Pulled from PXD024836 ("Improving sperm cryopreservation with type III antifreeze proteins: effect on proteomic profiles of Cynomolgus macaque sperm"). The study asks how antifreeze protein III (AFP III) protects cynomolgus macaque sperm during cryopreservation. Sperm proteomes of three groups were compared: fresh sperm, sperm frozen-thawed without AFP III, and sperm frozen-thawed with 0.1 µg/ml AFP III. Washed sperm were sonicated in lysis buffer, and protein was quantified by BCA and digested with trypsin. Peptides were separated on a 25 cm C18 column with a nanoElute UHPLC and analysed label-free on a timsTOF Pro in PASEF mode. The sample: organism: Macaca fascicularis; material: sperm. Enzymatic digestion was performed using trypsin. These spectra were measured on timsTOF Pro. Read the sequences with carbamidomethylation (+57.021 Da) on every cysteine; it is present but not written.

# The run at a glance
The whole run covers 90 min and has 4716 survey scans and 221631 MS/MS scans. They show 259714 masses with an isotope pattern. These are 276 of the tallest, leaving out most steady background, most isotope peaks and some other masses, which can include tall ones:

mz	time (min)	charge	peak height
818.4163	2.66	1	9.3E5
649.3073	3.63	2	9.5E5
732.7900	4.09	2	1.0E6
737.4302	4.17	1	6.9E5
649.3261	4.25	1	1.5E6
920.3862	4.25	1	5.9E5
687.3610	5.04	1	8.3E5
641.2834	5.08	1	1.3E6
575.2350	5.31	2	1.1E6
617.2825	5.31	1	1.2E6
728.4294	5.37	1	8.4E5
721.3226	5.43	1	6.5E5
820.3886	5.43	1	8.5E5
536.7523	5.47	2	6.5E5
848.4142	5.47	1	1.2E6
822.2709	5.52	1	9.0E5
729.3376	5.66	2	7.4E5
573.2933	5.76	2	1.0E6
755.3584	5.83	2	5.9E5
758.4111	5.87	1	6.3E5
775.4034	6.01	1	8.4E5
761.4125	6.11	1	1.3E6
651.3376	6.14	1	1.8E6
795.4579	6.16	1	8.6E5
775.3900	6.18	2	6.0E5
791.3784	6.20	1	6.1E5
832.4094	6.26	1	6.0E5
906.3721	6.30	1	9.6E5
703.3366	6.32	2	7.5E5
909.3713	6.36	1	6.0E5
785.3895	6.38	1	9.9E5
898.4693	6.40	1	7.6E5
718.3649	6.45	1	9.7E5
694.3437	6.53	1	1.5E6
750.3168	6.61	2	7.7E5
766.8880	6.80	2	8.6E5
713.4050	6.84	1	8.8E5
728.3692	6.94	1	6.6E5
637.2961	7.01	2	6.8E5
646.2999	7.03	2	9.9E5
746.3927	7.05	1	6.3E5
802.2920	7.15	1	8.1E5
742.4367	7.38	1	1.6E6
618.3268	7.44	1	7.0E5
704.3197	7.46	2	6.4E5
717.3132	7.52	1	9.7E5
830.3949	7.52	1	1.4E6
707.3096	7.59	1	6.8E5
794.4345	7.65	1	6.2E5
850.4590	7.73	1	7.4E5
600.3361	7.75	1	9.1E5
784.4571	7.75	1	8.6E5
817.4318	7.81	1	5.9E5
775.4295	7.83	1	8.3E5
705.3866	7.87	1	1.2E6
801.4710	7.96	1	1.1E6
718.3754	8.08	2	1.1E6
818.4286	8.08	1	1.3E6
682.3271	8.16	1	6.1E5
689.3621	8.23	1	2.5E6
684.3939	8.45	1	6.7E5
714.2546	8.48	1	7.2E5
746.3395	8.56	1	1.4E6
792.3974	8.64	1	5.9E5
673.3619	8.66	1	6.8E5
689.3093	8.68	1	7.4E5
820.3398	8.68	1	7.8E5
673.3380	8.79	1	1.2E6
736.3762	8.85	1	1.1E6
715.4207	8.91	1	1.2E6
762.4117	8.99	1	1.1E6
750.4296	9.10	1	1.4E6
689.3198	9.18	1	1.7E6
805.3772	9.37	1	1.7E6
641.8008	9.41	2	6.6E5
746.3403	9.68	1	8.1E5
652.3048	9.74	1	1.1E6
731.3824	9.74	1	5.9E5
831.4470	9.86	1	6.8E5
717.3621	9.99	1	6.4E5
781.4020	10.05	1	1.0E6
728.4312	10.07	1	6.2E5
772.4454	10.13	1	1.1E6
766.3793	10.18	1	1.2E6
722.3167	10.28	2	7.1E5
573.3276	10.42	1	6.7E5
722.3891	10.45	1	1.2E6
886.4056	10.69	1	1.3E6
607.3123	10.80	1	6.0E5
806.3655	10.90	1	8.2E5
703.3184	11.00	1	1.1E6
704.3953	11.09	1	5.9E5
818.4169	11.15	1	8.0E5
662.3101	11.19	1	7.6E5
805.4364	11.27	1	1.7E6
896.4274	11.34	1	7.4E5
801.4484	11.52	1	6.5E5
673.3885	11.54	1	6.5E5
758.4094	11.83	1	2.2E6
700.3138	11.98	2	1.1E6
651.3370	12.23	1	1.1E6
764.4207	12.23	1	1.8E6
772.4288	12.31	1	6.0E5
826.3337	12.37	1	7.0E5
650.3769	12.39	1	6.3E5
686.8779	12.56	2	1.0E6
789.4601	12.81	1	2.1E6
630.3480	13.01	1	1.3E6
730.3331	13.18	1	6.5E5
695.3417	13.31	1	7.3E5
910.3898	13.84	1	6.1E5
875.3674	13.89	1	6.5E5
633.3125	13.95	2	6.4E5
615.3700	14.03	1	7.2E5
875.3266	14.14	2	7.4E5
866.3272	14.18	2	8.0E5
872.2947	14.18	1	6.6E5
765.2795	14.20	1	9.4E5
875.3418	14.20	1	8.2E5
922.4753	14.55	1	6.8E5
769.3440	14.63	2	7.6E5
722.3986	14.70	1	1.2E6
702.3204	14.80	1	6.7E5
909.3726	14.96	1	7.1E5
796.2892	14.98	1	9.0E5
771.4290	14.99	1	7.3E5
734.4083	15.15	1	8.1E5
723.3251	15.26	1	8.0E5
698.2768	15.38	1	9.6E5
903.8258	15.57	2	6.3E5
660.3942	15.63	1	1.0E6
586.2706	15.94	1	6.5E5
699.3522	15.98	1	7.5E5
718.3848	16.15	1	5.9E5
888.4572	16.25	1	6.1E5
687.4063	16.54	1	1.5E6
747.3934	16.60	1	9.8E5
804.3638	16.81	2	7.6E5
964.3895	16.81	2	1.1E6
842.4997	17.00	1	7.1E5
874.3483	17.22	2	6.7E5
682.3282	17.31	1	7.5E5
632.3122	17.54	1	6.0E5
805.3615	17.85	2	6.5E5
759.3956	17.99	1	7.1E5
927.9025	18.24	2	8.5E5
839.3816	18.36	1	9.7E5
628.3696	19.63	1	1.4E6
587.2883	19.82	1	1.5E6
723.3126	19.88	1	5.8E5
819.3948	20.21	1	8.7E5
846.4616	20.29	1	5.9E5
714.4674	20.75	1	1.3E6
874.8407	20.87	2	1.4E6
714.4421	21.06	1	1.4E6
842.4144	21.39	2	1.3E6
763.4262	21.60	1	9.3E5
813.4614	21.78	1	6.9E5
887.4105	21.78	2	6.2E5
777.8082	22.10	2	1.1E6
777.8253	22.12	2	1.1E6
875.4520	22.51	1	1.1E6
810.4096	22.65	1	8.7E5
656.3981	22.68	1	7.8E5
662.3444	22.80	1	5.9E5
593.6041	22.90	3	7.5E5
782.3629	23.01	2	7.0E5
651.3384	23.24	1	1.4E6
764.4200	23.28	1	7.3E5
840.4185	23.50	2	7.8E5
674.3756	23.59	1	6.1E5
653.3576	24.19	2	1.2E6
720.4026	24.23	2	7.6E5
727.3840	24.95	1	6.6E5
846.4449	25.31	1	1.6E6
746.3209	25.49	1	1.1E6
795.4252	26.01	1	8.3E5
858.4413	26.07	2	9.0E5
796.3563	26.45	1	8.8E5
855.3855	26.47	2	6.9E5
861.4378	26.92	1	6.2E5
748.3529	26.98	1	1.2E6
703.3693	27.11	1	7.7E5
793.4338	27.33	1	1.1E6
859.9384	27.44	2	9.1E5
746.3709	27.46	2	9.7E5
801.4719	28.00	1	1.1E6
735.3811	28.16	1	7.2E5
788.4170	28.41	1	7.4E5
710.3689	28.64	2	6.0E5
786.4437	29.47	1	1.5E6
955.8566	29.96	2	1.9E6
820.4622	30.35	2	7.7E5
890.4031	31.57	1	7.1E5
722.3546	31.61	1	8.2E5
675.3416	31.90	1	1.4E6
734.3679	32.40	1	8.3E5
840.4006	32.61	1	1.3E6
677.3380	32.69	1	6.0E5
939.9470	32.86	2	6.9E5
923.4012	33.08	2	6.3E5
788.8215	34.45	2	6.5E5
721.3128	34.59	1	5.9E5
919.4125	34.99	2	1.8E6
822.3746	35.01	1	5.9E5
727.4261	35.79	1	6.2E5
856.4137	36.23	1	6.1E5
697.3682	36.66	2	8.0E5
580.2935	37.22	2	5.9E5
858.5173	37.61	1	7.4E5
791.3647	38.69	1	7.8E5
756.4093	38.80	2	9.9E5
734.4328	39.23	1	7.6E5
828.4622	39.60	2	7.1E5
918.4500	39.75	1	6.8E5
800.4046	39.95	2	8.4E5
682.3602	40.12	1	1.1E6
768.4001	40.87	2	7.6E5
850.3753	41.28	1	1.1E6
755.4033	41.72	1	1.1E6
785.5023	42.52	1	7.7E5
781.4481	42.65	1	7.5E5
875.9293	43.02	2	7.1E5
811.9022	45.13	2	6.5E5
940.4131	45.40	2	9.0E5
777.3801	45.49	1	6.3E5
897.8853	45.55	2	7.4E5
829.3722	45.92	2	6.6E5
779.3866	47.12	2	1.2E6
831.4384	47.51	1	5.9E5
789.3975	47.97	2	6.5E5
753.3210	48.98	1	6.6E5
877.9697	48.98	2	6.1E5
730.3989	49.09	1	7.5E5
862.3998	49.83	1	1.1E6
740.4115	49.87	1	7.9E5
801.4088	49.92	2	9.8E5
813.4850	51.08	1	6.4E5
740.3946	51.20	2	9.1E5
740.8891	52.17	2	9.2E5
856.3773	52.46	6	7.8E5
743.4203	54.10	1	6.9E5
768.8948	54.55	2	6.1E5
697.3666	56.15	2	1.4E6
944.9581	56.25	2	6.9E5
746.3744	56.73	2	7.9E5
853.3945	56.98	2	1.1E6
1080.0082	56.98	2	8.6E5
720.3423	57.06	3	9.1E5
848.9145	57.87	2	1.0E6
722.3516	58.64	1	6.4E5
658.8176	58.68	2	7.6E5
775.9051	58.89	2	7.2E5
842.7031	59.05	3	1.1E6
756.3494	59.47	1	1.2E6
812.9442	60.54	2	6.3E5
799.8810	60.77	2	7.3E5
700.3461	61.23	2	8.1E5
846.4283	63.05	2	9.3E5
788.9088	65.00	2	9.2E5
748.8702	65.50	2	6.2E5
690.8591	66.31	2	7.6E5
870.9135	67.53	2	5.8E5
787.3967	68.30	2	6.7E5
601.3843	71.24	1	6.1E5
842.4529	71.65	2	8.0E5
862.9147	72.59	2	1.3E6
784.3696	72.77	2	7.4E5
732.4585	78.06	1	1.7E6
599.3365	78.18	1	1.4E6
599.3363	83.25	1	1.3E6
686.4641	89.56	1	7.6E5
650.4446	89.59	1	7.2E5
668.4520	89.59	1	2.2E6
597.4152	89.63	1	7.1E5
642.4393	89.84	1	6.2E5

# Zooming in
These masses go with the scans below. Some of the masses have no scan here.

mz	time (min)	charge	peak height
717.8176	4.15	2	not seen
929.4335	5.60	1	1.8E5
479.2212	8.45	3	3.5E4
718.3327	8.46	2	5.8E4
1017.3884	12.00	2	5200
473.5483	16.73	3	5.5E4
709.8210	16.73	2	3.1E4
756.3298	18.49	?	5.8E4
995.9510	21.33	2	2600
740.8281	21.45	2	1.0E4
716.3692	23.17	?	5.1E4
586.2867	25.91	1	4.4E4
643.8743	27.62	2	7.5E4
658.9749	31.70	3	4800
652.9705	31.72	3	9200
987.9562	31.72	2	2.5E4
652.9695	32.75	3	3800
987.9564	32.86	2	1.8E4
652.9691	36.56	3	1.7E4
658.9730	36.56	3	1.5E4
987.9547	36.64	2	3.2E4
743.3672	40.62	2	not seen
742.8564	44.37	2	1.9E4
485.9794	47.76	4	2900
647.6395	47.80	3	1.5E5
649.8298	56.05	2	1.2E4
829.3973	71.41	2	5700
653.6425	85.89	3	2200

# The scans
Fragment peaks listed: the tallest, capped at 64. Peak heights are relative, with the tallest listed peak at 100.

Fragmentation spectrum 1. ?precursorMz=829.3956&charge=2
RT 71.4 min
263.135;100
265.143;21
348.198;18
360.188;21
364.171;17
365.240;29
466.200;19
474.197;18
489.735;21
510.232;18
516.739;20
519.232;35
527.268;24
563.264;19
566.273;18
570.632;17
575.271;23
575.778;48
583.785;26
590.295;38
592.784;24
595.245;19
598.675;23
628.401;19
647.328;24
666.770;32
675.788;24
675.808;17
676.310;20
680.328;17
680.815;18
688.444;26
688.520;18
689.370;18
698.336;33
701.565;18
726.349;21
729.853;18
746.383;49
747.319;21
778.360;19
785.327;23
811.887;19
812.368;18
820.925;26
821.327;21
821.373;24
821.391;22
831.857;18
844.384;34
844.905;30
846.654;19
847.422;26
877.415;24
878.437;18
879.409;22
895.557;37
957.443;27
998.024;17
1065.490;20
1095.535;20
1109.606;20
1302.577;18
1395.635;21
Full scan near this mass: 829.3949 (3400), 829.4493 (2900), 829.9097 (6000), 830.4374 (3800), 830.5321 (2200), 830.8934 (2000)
What each peak is: y2 263.135, y6 680.328, b5 590.295, b7 778.360, b8 877.415, b10 1065.490, b13 1395.635, y5-H2O 575.271
First choice: MPVYVMGVTSTQTPF (prob. 0.80)

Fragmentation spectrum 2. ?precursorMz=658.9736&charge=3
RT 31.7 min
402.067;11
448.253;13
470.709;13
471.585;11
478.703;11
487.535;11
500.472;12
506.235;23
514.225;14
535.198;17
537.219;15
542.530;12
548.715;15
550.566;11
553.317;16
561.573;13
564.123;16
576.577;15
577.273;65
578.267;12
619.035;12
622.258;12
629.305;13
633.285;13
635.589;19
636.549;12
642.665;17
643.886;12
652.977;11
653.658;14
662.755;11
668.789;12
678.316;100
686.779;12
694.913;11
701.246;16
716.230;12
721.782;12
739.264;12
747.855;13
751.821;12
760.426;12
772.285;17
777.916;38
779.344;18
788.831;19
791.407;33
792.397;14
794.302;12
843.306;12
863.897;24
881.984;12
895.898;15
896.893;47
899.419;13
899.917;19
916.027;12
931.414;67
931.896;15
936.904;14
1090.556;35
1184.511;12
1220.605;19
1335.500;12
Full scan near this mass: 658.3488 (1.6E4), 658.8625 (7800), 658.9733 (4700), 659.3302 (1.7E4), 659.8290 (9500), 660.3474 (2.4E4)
What each peak is: y4 506.235, y5 577.273, y6 678.316, y7 791.407, y10 1090.556, y16++ 895.898, y17++ 931.414, b9++ 478.703, b11 1184.511, y14-NH3++ 779.344, y16-CH4SO++ 863.897, y17-CH4SO++ 899.419, p-H2O+++ 652.977, y17-CH4SO++ isotope 899.917
First choice: IASEM(+15.99)AHEAVELTAAEMR (prob. 0.90)

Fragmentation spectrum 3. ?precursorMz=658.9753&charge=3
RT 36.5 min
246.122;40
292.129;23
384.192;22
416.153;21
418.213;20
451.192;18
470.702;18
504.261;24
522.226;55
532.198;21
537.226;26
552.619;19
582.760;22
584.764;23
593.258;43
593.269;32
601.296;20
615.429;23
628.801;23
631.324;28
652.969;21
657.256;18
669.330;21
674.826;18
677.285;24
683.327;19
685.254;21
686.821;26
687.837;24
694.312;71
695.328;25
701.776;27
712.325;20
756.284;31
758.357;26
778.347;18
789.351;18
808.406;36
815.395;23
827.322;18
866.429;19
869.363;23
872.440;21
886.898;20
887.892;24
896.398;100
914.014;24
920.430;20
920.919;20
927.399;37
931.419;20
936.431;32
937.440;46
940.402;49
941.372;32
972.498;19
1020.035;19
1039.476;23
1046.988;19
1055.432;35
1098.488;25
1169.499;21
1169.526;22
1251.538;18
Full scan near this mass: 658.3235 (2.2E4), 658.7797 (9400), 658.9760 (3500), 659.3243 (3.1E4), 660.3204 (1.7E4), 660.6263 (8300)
What each peak is: y3 451.192, y4 522.226, y5 593.269, y6 694.312, y8 936.431, y12++ 686.821, y17++ 931.419, b8 869.363, b9 940.402, b9++ 470.702, b10 1039.476, b11++ 584.764, y6-NH3 677.285, y8-CH4SO 872.440, y16-H2O++ 886.898, p-H2O+++ 652.969
First choice: IASEMAHEAVELTAAEM(+15.99)R (prob. 0.99)

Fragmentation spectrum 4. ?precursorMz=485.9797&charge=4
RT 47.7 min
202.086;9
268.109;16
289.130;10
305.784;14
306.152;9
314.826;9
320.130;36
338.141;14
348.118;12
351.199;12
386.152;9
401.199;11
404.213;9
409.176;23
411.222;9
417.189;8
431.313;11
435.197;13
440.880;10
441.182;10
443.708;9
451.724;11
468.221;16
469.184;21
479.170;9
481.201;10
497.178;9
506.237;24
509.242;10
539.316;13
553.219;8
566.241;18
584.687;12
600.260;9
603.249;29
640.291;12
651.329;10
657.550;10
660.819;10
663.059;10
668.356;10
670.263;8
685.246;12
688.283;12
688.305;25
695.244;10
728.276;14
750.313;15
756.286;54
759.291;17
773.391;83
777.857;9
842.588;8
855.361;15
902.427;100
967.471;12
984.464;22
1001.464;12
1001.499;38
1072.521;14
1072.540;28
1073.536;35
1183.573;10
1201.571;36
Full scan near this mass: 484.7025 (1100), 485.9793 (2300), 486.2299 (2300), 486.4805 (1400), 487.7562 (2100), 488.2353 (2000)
What each peak is: y2 306.152, y3 435.197, y4 506.237, y7 773.391, y8 902.427, y8++ 451.724, y9 1001.499, y10 1072.540, y11 1201.571, b4 401.199, y2-NH3 289.130, y3-H2O 417.189, y9-NH3 984.464, y11-H2O 1183.573, y12-H2O++ 660.819, int(AHE-H2O) 320.130, int(AHE) 338.141, int(SEM) 348.118, int(AHEA) 409.176, int(EMAH) 469.184, y10 isotope 1073.536
First choice: IASEMAHEAVELT(-18.01)AAEMR (prob. 0.35)

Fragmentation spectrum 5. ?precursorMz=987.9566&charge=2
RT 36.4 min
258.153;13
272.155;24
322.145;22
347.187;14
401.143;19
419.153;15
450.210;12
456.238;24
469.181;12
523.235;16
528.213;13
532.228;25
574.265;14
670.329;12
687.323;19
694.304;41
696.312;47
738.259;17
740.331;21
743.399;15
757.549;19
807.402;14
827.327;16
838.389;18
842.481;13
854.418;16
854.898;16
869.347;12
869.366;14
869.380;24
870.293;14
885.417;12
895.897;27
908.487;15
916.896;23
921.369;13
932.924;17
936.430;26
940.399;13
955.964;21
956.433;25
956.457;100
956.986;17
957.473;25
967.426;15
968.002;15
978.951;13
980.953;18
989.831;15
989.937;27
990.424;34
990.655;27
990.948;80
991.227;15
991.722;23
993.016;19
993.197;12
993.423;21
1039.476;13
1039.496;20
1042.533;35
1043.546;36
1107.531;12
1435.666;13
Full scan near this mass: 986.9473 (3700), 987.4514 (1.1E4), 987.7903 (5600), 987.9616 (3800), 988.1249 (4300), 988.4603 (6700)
The same neutral mass as scan 3, at another charge and at about the same time. Recurring here: that scan's b8, b9, b10, y6 and y8.
What each peak is: y6 694.304, y7 807.402, y8 936.430, y16++ 895.897, b3 272.155, b7 740.331, b8 869.380, b9 940.399, b10 1039.496, y2-CH4SO 258.153, y7-CH4SO 743.399, b14-H2O 1435.666, p-CH4SO++ 955.964, p-H2O++ 978.951
First choice: IASEMAHEAVELTAAEM(+15.99)R (prob. 0.90)

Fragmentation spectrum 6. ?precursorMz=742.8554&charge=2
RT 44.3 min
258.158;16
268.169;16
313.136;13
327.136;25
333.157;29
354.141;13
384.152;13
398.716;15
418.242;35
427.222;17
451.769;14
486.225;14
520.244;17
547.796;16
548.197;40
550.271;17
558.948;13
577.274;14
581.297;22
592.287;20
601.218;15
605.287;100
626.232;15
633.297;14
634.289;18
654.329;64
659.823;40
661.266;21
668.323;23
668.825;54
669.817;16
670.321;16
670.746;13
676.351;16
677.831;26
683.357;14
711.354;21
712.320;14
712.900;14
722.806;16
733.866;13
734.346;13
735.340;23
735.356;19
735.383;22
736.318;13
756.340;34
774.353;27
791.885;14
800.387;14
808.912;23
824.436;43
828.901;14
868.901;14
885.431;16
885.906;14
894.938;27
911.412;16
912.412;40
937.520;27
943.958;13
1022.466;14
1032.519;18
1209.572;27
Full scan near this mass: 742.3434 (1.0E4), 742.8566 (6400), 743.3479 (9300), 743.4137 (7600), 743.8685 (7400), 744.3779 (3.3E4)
What each peak is: y4 548.197, y5 661.266, y6 774.353, y7 911.412, y8++ 520.244, y10 1209.572, y10++ 605.287, b3 333.157, b6 711.354, b7 824.436, b8 937.520, b11++ 668.323, y6-H2O 756.340, y8-NH3 1022.466, b11-NH3++ 659.823, a6 683.357, p-H2O++ 733.866, p-NH3++ 734.346
First choice: FQGLQHLLCTHM (prob. 0.99)

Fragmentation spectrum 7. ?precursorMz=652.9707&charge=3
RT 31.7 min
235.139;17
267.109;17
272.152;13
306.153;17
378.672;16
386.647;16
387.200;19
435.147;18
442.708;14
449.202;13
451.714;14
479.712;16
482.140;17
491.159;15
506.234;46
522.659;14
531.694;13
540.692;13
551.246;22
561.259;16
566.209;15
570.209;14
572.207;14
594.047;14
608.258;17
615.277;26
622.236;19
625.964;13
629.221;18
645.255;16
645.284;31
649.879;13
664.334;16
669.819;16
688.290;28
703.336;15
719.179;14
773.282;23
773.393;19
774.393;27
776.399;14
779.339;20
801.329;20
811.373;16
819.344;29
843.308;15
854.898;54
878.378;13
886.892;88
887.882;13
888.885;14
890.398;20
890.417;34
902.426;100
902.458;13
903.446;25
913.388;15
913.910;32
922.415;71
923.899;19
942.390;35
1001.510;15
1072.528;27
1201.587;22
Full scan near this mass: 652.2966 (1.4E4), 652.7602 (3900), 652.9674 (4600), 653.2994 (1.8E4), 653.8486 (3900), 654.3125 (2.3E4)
Compared with scan 2, the neutral mass is about 18.01 Da lighter. Shared peaks include that scan's y4. Moved by the same mass, divided by the ion's charge: scan 2's y7 to 773.393, y10 to 1072.528, y16++ to 886.892, y17++ to 922.415.
What each peak is: y2 306.153, y4 506.234, y7 773.393, y7++ 387.200, y8 902.426, y8++ 451.714, y9 1001.510, y10 1072.528, y11 1201.587, y12++ 669.819, y16++ 886.892, y17++ 922.415, y17+++ 615.277, b7++ 378.672, y8-H2O++ 442.708, y16-CH4SO++ 854.898, y16-NH3++ 878.378, y17-CH4SO++ 890.417, y17-NH3++ 913.910
First choice: IASEM(+15.99)AHEAVELT(-18.01)AAEMR (prob. 0.85)

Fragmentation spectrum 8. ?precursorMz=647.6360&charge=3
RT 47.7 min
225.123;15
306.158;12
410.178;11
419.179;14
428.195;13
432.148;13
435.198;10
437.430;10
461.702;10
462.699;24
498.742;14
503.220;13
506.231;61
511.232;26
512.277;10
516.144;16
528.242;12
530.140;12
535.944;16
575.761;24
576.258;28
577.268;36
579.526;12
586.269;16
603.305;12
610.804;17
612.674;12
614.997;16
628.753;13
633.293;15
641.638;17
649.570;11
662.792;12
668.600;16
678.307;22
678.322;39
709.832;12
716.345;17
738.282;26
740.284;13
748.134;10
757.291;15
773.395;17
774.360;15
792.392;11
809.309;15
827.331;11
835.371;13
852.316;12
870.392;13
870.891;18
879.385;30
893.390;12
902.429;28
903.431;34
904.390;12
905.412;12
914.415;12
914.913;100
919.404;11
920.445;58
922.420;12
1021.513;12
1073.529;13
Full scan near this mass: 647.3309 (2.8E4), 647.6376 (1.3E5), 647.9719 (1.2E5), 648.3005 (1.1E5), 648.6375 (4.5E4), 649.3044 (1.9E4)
What each peak is: y2 306.158, y3 435.198, y4 506.231, y5 577.268, y6 678.322, y8 920.445, y15++ 835.371, y16+++ 586.269, y17++ 914.415, b9 922.420, b9++ 461.702, b10++ 511.232, b11++ 575.761, y7-H2O 773.395, y7-NH3 774.360, y8-H2O 902.429, y8-NH3 903.431, y10-NH3 1073.529, y16-NH3++ 870.392, y17-H2O++ 905.412, b9-H2O 904.390, p-H2O+++ 641.638, b11++ isotope 576.258, y16-NH3++ isotope 870.891
First choice: IASE(-18.01)MAHEAVELTAAEMR (prob. 0.35); or IASEMAHE(-18.01)AVELTAAEMR (prob. 0.30); or IAS(-18.01)EMAHEAVELTAAEMR (prob. 0.15)

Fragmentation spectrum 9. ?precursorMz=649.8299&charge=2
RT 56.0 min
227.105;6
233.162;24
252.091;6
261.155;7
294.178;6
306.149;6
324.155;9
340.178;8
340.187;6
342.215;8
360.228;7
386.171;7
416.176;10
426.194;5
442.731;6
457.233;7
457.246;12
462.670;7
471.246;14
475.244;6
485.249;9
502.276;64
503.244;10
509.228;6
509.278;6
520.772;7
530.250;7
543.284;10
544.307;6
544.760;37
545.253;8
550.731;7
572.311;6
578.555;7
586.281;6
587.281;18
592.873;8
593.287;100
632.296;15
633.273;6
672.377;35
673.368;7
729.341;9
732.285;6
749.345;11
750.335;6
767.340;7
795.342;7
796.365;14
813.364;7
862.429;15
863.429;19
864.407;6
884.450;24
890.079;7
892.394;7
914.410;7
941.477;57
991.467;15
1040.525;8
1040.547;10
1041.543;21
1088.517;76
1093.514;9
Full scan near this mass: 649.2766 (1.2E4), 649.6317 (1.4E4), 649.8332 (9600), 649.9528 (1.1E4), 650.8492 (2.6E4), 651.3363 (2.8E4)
What each peak is: y2 294.178, y3 457.246, y4 586.281, y5 749.345, y6 862.429, y7 991.467, y8 1088.517, y8++ 544.760, y9++ 593.287, int(PPE) 324.155, int(PELY) 503.244, int(PPELYE) 729.341, int(PELYEY) 795.342
First choice: LPPELYEYFK (prob. 0.99)

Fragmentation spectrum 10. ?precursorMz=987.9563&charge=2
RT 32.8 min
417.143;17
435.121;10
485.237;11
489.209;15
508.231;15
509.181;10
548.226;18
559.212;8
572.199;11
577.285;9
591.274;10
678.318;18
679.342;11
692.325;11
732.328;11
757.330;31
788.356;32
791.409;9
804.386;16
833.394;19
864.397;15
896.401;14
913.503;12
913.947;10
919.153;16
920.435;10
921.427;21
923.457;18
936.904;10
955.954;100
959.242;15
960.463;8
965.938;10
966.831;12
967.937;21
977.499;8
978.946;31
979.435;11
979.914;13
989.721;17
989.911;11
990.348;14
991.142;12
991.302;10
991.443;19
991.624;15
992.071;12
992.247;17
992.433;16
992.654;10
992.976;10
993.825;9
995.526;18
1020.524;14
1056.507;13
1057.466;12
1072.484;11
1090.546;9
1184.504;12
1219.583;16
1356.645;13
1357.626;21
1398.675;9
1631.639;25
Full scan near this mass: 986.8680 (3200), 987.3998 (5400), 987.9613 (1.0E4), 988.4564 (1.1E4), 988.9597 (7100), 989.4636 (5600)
Same neutral mass as scan 2, at another charge. The peaks in common include that scan's b11, y5, y6, y7 and y10.
What each peak is: y5 577.285, y6 678.318, y7 791.409, y8 920.435, y10 1090.546, y11 1219.583, y12 1356.645, b5 548.226, b11 1184.504, b13 1398.675, y4-NH3 489.209, b7-CH4SO 692.325, p-CH4SO++ 955.954, p-H2O++ 978.946, p-NH3++ 979.435
First choice: IASEM(+15.99)AHEAVELTAAEMR (prob. 0.90)

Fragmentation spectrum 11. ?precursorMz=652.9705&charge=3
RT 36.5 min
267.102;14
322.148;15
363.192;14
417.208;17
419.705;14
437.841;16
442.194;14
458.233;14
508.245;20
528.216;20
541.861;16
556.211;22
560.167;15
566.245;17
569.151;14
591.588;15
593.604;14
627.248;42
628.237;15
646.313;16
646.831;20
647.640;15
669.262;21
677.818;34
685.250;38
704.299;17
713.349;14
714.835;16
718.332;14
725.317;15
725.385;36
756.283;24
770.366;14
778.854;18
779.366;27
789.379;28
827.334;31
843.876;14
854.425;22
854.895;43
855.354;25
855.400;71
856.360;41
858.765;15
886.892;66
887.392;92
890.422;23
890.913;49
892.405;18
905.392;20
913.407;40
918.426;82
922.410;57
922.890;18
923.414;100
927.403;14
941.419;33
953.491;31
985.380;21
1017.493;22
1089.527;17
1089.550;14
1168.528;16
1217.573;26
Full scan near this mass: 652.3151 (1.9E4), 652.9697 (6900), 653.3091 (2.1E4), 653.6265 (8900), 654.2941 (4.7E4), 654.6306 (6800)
Against scan 5, the neutral mass is about 18.01 Da lighter. Moved by the same mass, divided by the ion's charge: that scan's y7 to 789.379, y8 to 918.426, y16++ to 886.892.
What each peak is: y2 322.148, y7 789.379, y8 918.426, y9 1017.493, y11 1217.573, y12++ 677.818, y14++ 778.854, y16++ 886.892, y17++ 922.410, b11 1168.528, y4-CH4SO 458.233, y7-CH4SO 725.385, y8-CH4SO 854.425, y9-CH4SO 953.491, y16-CH4SO++ 854.895, y17-H2O++ 913.407, y16-CH4SO++ isotope 855.400, y16++ isotope 887.392
First choice: IASEMAHEAVELT(-18.01)AAEM(+15.99)R (prob. 0.60); or IASEMAHEAVELTAAE(-18.01)M(+15.99)R (prob. 0.25)

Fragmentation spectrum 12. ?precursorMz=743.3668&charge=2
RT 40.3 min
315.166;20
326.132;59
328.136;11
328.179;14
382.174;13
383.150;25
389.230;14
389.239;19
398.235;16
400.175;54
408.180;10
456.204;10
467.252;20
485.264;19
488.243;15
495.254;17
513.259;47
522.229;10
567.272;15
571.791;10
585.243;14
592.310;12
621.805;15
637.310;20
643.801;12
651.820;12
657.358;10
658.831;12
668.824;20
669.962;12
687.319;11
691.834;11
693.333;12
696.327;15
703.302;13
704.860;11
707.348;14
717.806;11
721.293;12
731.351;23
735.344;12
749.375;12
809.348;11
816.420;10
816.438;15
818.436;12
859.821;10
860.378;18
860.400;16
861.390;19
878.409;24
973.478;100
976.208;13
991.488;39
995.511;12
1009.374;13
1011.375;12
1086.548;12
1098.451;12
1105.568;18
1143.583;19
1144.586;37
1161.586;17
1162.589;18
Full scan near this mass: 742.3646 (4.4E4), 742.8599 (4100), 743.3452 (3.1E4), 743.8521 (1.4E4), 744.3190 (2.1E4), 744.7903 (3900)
What each peak is: y3 389.239, y7 731.351, y8 860.400, y9 973.478, y10 1086.548, y11 1143.583, b4 400.175, b5 513.259, b3-NH3 326.132, b4-H2O 382.174, b4-NH3 383.150, b5-H2O 495.254, a3 315.166, int(NLGI) 398.235
First choice: DNLGIIET(-18.01)SGDIEK (prob. 0.10); or DNLGIIETS(-18.01)GDIEK (prob. 0.10); or DNLGIIETSGD(-18.01)IEK (prob. 0.05); or D(-18.01)NLGIIETSGDIEK (prob. 0.05)

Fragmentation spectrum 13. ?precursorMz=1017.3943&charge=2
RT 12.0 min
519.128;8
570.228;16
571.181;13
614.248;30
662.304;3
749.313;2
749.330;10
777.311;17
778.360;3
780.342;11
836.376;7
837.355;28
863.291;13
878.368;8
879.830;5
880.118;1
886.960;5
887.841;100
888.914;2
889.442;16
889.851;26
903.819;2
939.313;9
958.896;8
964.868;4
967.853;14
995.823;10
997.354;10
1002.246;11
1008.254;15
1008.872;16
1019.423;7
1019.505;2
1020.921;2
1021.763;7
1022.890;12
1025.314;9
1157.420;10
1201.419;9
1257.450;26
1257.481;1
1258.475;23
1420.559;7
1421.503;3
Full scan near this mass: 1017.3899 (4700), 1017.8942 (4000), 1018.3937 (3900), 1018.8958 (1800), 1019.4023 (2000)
What each peak is: y5 662.304, y6 749.330, y7 836.376, y10 1257.481, y11 1420.559, y14++ 887.841, y15++ 967.853, b5 614.248, b6 777.311, b7 878.368, p-NH3++ 1008.872
First choice: VCPQEYTCCSSETEQR (prob. 0.99)

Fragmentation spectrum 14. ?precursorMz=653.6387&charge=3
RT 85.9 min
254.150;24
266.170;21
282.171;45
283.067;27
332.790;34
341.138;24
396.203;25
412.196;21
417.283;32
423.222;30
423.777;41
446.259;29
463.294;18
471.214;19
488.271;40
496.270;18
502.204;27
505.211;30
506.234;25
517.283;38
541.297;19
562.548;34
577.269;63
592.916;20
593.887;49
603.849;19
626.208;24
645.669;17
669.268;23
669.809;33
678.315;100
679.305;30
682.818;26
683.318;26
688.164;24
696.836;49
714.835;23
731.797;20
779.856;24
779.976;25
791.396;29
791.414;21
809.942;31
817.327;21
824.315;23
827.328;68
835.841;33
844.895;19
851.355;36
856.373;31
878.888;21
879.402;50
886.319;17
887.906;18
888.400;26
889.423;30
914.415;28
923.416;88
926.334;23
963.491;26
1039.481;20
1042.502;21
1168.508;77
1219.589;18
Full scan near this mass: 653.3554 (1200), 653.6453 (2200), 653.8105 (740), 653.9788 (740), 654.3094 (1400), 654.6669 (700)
Against scan 10, this peptide measures about 16.00 Da lighter. Shared peaks include scan 10's y6, y7 and y11. Moved by the same mass: that scan's b11 to 1168.508.
What each peak is: y4 506.234, y5 577.269, y6 678.315, y7 791.414, y7++ 396.203, y11 1219.589, y14++ 779.856, y16++ 887.906, y17++ 923.416, b10 1039.481, b11 1168.508, y12-H2O++ 669.809, y16-H2O++ 878.888, y16-NH3++ 879.402, y17-H2O++ 914.415, b3-H2O 254.150, b8-H2O 851.355, b13-H2O++ 682.818, b13-H2O++ isotope 683.318, y16++ isotope 888.400
First choice: IASEMAHEAVELTAAEMR (prob. 0.99)

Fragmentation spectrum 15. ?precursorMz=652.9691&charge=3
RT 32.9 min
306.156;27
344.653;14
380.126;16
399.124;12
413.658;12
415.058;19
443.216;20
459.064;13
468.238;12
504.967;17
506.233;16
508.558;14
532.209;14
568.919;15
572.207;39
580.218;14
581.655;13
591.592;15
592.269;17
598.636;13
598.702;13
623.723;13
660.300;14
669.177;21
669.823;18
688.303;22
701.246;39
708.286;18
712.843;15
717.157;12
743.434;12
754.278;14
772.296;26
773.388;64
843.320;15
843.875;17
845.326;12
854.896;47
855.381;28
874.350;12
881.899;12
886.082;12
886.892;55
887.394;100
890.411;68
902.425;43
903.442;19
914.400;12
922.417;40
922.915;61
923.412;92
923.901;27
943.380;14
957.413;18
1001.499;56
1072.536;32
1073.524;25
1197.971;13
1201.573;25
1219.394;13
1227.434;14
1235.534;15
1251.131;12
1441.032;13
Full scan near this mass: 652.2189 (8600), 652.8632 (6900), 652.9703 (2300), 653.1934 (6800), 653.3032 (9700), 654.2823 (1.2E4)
Same precursor as scan 7. The peaks in common include that scan's y7, y8, y9, y10, y11, y12++, y16++ and y17++.
What each peak is: y2 306.156, y4 506.233, y6 660.300, y7 773.388, y8 902.425, y9 1001.499, y10 1072.536, y11 1201.573, y12++ 669.823, y16++ 886.892, y16+++ 591.592, y17++ 922.417, y16-CH4SO++ 854.896, y17-CH4SO++ 890.411, y16++ isotope 887.394, y17++ isotope 922.915, y17++ 2nd isotope 923.412
First choice: IASEM(+15.99)AHEAVELT(-18.01)AAEMR (prob. 0.85)

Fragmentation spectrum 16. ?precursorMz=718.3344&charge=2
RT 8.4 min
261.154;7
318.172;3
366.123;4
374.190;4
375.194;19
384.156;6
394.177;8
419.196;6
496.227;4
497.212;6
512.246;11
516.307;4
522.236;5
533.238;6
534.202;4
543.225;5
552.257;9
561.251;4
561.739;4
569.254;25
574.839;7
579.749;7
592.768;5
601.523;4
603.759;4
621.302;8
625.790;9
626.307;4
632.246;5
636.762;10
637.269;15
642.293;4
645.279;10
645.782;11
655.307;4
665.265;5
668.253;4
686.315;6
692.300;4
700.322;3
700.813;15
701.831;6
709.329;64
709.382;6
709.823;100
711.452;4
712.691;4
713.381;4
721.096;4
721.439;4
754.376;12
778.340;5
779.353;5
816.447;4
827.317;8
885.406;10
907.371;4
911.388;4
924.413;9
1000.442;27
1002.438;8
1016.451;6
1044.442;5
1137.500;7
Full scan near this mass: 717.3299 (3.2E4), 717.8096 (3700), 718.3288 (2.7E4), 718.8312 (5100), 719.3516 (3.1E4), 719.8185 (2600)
What each peak is: y2 261.154, y3 318.172, y4 375.194, y5 512.246, y7 754.376, y8 885.406, y9 1000.442, y10 1137.500, y10++ 569.254, y11++ 625.790, b8 924.413, b12++ 645.279, y12-NH3++ 645.782, b4-NH3 419.196, b5-H2O 533.238, b6-NH3 665.265, b7-NH3 778.340, b8-NH3 907.371, b9-NH3 1044.442, b9-H2O++ 522.236, b11-NH3++ 579.749, b12-NH3++ 636.762, p-H2O++ 709.329, p-NH3++ 709.823, int(IHDM) 497.212, b12-NH3++ isotope 637.269
First choice: QGIHDMLEHGGNK (prob. 0.99)

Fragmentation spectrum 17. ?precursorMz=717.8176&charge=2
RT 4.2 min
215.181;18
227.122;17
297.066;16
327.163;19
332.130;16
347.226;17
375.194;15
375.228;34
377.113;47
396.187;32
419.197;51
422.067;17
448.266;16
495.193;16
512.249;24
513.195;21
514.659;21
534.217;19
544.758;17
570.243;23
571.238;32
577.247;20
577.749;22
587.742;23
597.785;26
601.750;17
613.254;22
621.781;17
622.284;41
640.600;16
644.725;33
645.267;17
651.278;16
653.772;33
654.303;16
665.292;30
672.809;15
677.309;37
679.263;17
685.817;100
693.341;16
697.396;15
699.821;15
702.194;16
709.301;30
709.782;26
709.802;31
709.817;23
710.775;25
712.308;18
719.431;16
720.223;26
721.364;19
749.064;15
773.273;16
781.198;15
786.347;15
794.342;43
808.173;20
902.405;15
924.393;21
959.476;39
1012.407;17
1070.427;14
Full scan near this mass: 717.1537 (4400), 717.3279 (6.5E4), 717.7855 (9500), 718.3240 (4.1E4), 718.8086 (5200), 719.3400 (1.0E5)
What each peak is: y4 375.194, y5 512.249, y10++ 577.247, b4 419.197, b5 534.217, b7 794.342, b11++ 587.742, b6-H2O++ 332.130, p-CH4SO++ 685.817, p-NH3++ 709.301, y10++ isotope 577.749, p-NH3++ isotope 709.802
First choice: (-17.03)-QGIHDM(+15.99)LEHGGNK (prob. 0.90)

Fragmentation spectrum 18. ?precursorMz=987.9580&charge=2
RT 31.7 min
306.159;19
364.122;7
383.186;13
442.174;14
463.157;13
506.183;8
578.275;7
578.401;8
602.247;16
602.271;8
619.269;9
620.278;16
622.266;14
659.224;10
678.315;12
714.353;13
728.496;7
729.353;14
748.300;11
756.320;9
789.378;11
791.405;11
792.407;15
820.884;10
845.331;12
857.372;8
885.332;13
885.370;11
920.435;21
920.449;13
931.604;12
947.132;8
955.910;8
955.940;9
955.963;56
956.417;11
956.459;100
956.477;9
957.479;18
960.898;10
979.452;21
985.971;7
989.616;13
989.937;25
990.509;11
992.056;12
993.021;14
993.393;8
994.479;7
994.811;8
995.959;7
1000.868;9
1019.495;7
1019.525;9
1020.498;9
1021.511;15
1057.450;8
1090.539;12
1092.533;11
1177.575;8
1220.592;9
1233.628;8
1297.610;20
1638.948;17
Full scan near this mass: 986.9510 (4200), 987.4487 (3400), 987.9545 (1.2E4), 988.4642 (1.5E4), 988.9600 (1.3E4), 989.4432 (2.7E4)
Same neutral mass as scan 2, in a different charge state and at about the same time. The peaks in common include that scan's y6, y7 and y10.
What each peak is: y2 306.159, y6 678.315, y7 791.405, y8 920.449, y9 1019.525, y10 1090.539, y13++ 714.353, b6 619.269, b7 756.320, b8 885.370, b9 956.417, b12 1297.610, b4-H2O 383.186, p-CH4SO++ 955.963, p-NH3++ 979.452, p-CH4SO++ isotope 956.459
First choice: IASEM(+15.99)AHEAVELTAAEMR (prob. 0.99)

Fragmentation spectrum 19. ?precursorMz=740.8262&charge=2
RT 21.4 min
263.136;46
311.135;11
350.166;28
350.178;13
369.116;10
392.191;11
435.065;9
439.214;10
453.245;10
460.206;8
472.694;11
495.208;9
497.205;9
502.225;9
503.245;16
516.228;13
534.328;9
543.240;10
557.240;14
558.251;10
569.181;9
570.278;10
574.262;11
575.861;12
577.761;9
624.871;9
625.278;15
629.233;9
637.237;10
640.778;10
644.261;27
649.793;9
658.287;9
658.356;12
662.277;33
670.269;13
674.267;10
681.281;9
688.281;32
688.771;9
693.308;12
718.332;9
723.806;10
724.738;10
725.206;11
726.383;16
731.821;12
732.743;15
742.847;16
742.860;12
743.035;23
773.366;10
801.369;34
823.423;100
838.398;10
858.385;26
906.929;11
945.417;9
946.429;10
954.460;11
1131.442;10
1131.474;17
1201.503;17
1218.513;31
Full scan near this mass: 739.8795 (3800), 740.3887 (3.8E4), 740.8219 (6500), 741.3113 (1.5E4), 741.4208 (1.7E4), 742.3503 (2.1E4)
What each peak is: y2 263.136, y3 350.166, b7 688.281, b8 801.369, b9 858.385, b10 945.417, b12 1131.474, b13 1218.513, b14++ 658.287, y7-H2O 662.277, b7-H2O 670.269, b12-H2O++ 557.240, a8 773.366, p-H2O++ 731.821, b10 isotope 946.429
First choice: THSTSSSLGSGESPF (prob. 0.70); or THSTSSSIGSGESPF (prob. 0.25)

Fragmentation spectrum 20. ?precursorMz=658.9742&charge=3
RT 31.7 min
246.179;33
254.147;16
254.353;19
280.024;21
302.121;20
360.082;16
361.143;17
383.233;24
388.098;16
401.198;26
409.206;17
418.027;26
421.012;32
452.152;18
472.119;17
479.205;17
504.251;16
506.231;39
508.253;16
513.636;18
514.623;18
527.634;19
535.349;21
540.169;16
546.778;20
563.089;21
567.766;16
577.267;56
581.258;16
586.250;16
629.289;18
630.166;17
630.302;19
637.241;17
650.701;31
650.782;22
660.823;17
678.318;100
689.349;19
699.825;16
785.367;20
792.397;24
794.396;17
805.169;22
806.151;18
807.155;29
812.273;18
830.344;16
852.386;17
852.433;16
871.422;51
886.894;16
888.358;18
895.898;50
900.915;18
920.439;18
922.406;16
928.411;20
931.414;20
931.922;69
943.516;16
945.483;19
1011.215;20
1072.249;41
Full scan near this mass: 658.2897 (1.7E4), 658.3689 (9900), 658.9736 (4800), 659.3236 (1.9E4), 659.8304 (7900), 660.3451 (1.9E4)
The same precursor as scan 2 and at about the same time. Shared peaks include scan 2's y4, y5, y6, y16++ and y17++.
What each peak is: y4 506.231, y5 577.267, y6 678.318, y8 920.439, y15++ 852.386, y16++ 895.898, y17++ 931.414, b4 401.198, b13++ 699.825, b17++ 900.915, y16-H2O++ 886.894, y17-H2O++ 922.406, b3-H2O 254.147
First choice: IASEM(+15.99)AHEAVELTAAEMR (prob. 0.99)

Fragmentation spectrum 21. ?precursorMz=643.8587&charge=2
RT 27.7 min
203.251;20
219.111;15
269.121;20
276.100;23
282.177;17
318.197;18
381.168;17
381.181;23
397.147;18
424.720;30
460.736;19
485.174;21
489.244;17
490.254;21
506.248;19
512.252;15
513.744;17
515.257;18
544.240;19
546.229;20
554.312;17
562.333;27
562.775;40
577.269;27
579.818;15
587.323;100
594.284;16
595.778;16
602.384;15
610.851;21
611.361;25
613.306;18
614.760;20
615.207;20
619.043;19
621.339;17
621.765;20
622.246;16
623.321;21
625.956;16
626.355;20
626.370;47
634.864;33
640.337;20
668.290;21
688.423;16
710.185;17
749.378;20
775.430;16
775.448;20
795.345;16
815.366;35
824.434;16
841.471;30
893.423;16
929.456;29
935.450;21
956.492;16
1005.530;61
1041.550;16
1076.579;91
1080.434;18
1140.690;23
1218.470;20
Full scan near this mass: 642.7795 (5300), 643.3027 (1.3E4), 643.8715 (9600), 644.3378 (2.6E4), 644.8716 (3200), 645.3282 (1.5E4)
What each peak is: y6 688.423, y7 775.448, y9 1005.530, y10 1076.579, y11++ 587.323, b3 282.177, b10 1041.550, p-H2O++ 634.864
First choice: LPATESTVEIVK (prob. 0.99)

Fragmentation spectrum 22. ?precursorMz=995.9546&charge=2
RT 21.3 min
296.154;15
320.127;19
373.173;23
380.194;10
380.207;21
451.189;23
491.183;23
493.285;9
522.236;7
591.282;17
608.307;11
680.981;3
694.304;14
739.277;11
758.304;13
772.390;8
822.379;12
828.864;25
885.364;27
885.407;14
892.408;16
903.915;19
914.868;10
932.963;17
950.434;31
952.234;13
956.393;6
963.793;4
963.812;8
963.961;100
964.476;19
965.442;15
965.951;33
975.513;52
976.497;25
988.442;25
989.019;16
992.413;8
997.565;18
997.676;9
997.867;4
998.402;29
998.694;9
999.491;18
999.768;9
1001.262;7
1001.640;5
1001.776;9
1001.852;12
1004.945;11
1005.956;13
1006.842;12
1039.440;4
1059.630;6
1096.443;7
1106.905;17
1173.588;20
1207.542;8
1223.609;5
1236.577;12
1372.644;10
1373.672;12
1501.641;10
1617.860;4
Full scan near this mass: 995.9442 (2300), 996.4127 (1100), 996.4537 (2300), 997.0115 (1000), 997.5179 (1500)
Compared with scan 3, the neutral mass is about 15.99 Da heavier. Recurring here: scan 3's y3, y4 and y6. Shifted by that mass: that scan's b8 to 885.364, b9 to 956.393.
What each peak is: y3 451.189, y4 522.236, y6 694.304, y12 1372.644, y16++ 903.915, b8 885.364, b9 956.393, b9-CH4SO 892.408, p-CH4SO++ 963.961
First choice: IASEM(+15.99)AHEAVELTAAEM(+15.99)R (prob. 0.90)

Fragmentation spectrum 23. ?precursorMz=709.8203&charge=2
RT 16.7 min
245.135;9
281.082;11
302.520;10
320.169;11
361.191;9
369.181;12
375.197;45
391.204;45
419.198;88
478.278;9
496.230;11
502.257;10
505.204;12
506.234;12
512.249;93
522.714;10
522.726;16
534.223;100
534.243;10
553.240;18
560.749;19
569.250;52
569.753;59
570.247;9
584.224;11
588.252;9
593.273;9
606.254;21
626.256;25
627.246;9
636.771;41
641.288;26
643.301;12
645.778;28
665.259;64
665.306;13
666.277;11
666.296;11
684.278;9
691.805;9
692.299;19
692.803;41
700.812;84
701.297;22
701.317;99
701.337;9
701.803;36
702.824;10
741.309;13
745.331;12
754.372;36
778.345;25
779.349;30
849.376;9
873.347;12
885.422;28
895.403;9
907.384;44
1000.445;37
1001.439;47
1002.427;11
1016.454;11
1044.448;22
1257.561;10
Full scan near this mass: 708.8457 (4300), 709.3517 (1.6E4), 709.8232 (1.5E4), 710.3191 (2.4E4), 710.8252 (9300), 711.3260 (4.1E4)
Compared with scan 17, this peptide measures about 15.99 Da lighter. Shared peaks include that scan's b4, b5, y4 and y5. Moved by the same mass, divided by the ion's charge: that scan's b7 to 778.345, y10++ to 569.250.
What each peak is: y4 375.197, y5 512.249, y6 641.288, y7 754.372, y8 885.422, y9 1000.445, y10++ 569.250, b4 419.198, b5 534.223, b6 665.259, b7 778.345, b8 907.384, b9 1044.448, b9++ 522.726, b12++ 636.771, y7-NH3++ 369.181, a4 391.204, a9 1016.454, p-H2O++ 700.812, p-NH3++ 701.317, y10++ isotope 569.753
First choice: (-17.03)-QGIHDMLEHGGNK (prob. 0.99)

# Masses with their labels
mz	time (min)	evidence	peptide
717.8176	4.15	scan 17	(-17.03)-QGIHDM(+15.99)LEHGGNK
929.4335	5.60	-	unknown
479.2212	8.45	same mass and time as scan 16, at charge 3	QGIHDMLEHGGNK
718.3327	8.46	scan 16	QGIHDMLEHGGNK
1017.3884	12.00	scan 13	VCPQEYTCCSSETEQR
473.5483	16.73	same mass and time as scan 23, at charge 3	(-17.03)-QGIHDMLEHGGNK
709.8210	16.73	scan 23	(-17.03)-QGIHDMLEHGGNK
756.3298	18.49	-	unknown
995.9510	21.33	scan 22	IASEM(+15.99)AHEAVELTAAEM(+15.99)R
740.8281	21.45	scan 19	THSTSSSLGSGESPF (I or L uncertain)
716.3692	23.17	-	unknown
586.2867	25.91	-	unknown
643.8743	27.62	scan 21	LPATESTVEIVK
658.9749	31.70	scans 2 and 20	IASEM(+15.99)AHEAVELTAAEMR
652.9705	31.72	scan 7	IASEM(+15.99)AHEAVELT(-18.01)AAEMR
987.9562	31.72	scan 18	IASEM(+15.99)AHEAVELTAAEMR
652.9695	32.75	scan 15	IASEM(+15.99)AHEAVELT(-18.01)AAEMR
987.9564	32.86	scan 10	IASEM(+15.99)AHEAVELTAAEMR
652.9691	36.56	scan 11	IASEMAHEAVELT(-18.01)AAEM(+15.99)R (site uncertain)
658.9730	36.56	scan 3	IASEMAHEAVELTAAEM(+15.99)R
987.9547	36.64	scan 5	IASEMAHEAVELTAAEM(+15.99)R
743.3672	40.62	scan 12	DNLGIIET(-18.01)SGDIEK (only a guess)
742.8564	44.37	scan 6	FQGLQHLLCTHM
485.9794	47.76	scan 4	IASEMAHEAVELT(-18.01)AAEMR (only a guess)
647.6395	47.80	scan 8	IASE(-18.01)MAHEAVELTAAEMR (site uncertain)
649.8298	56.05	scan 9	LPPELYEYFK
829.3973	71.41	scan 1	MPVYVMGVTSTQTPF (uncertain)
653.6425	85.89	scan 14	IASEMAHEAVELTAAEMR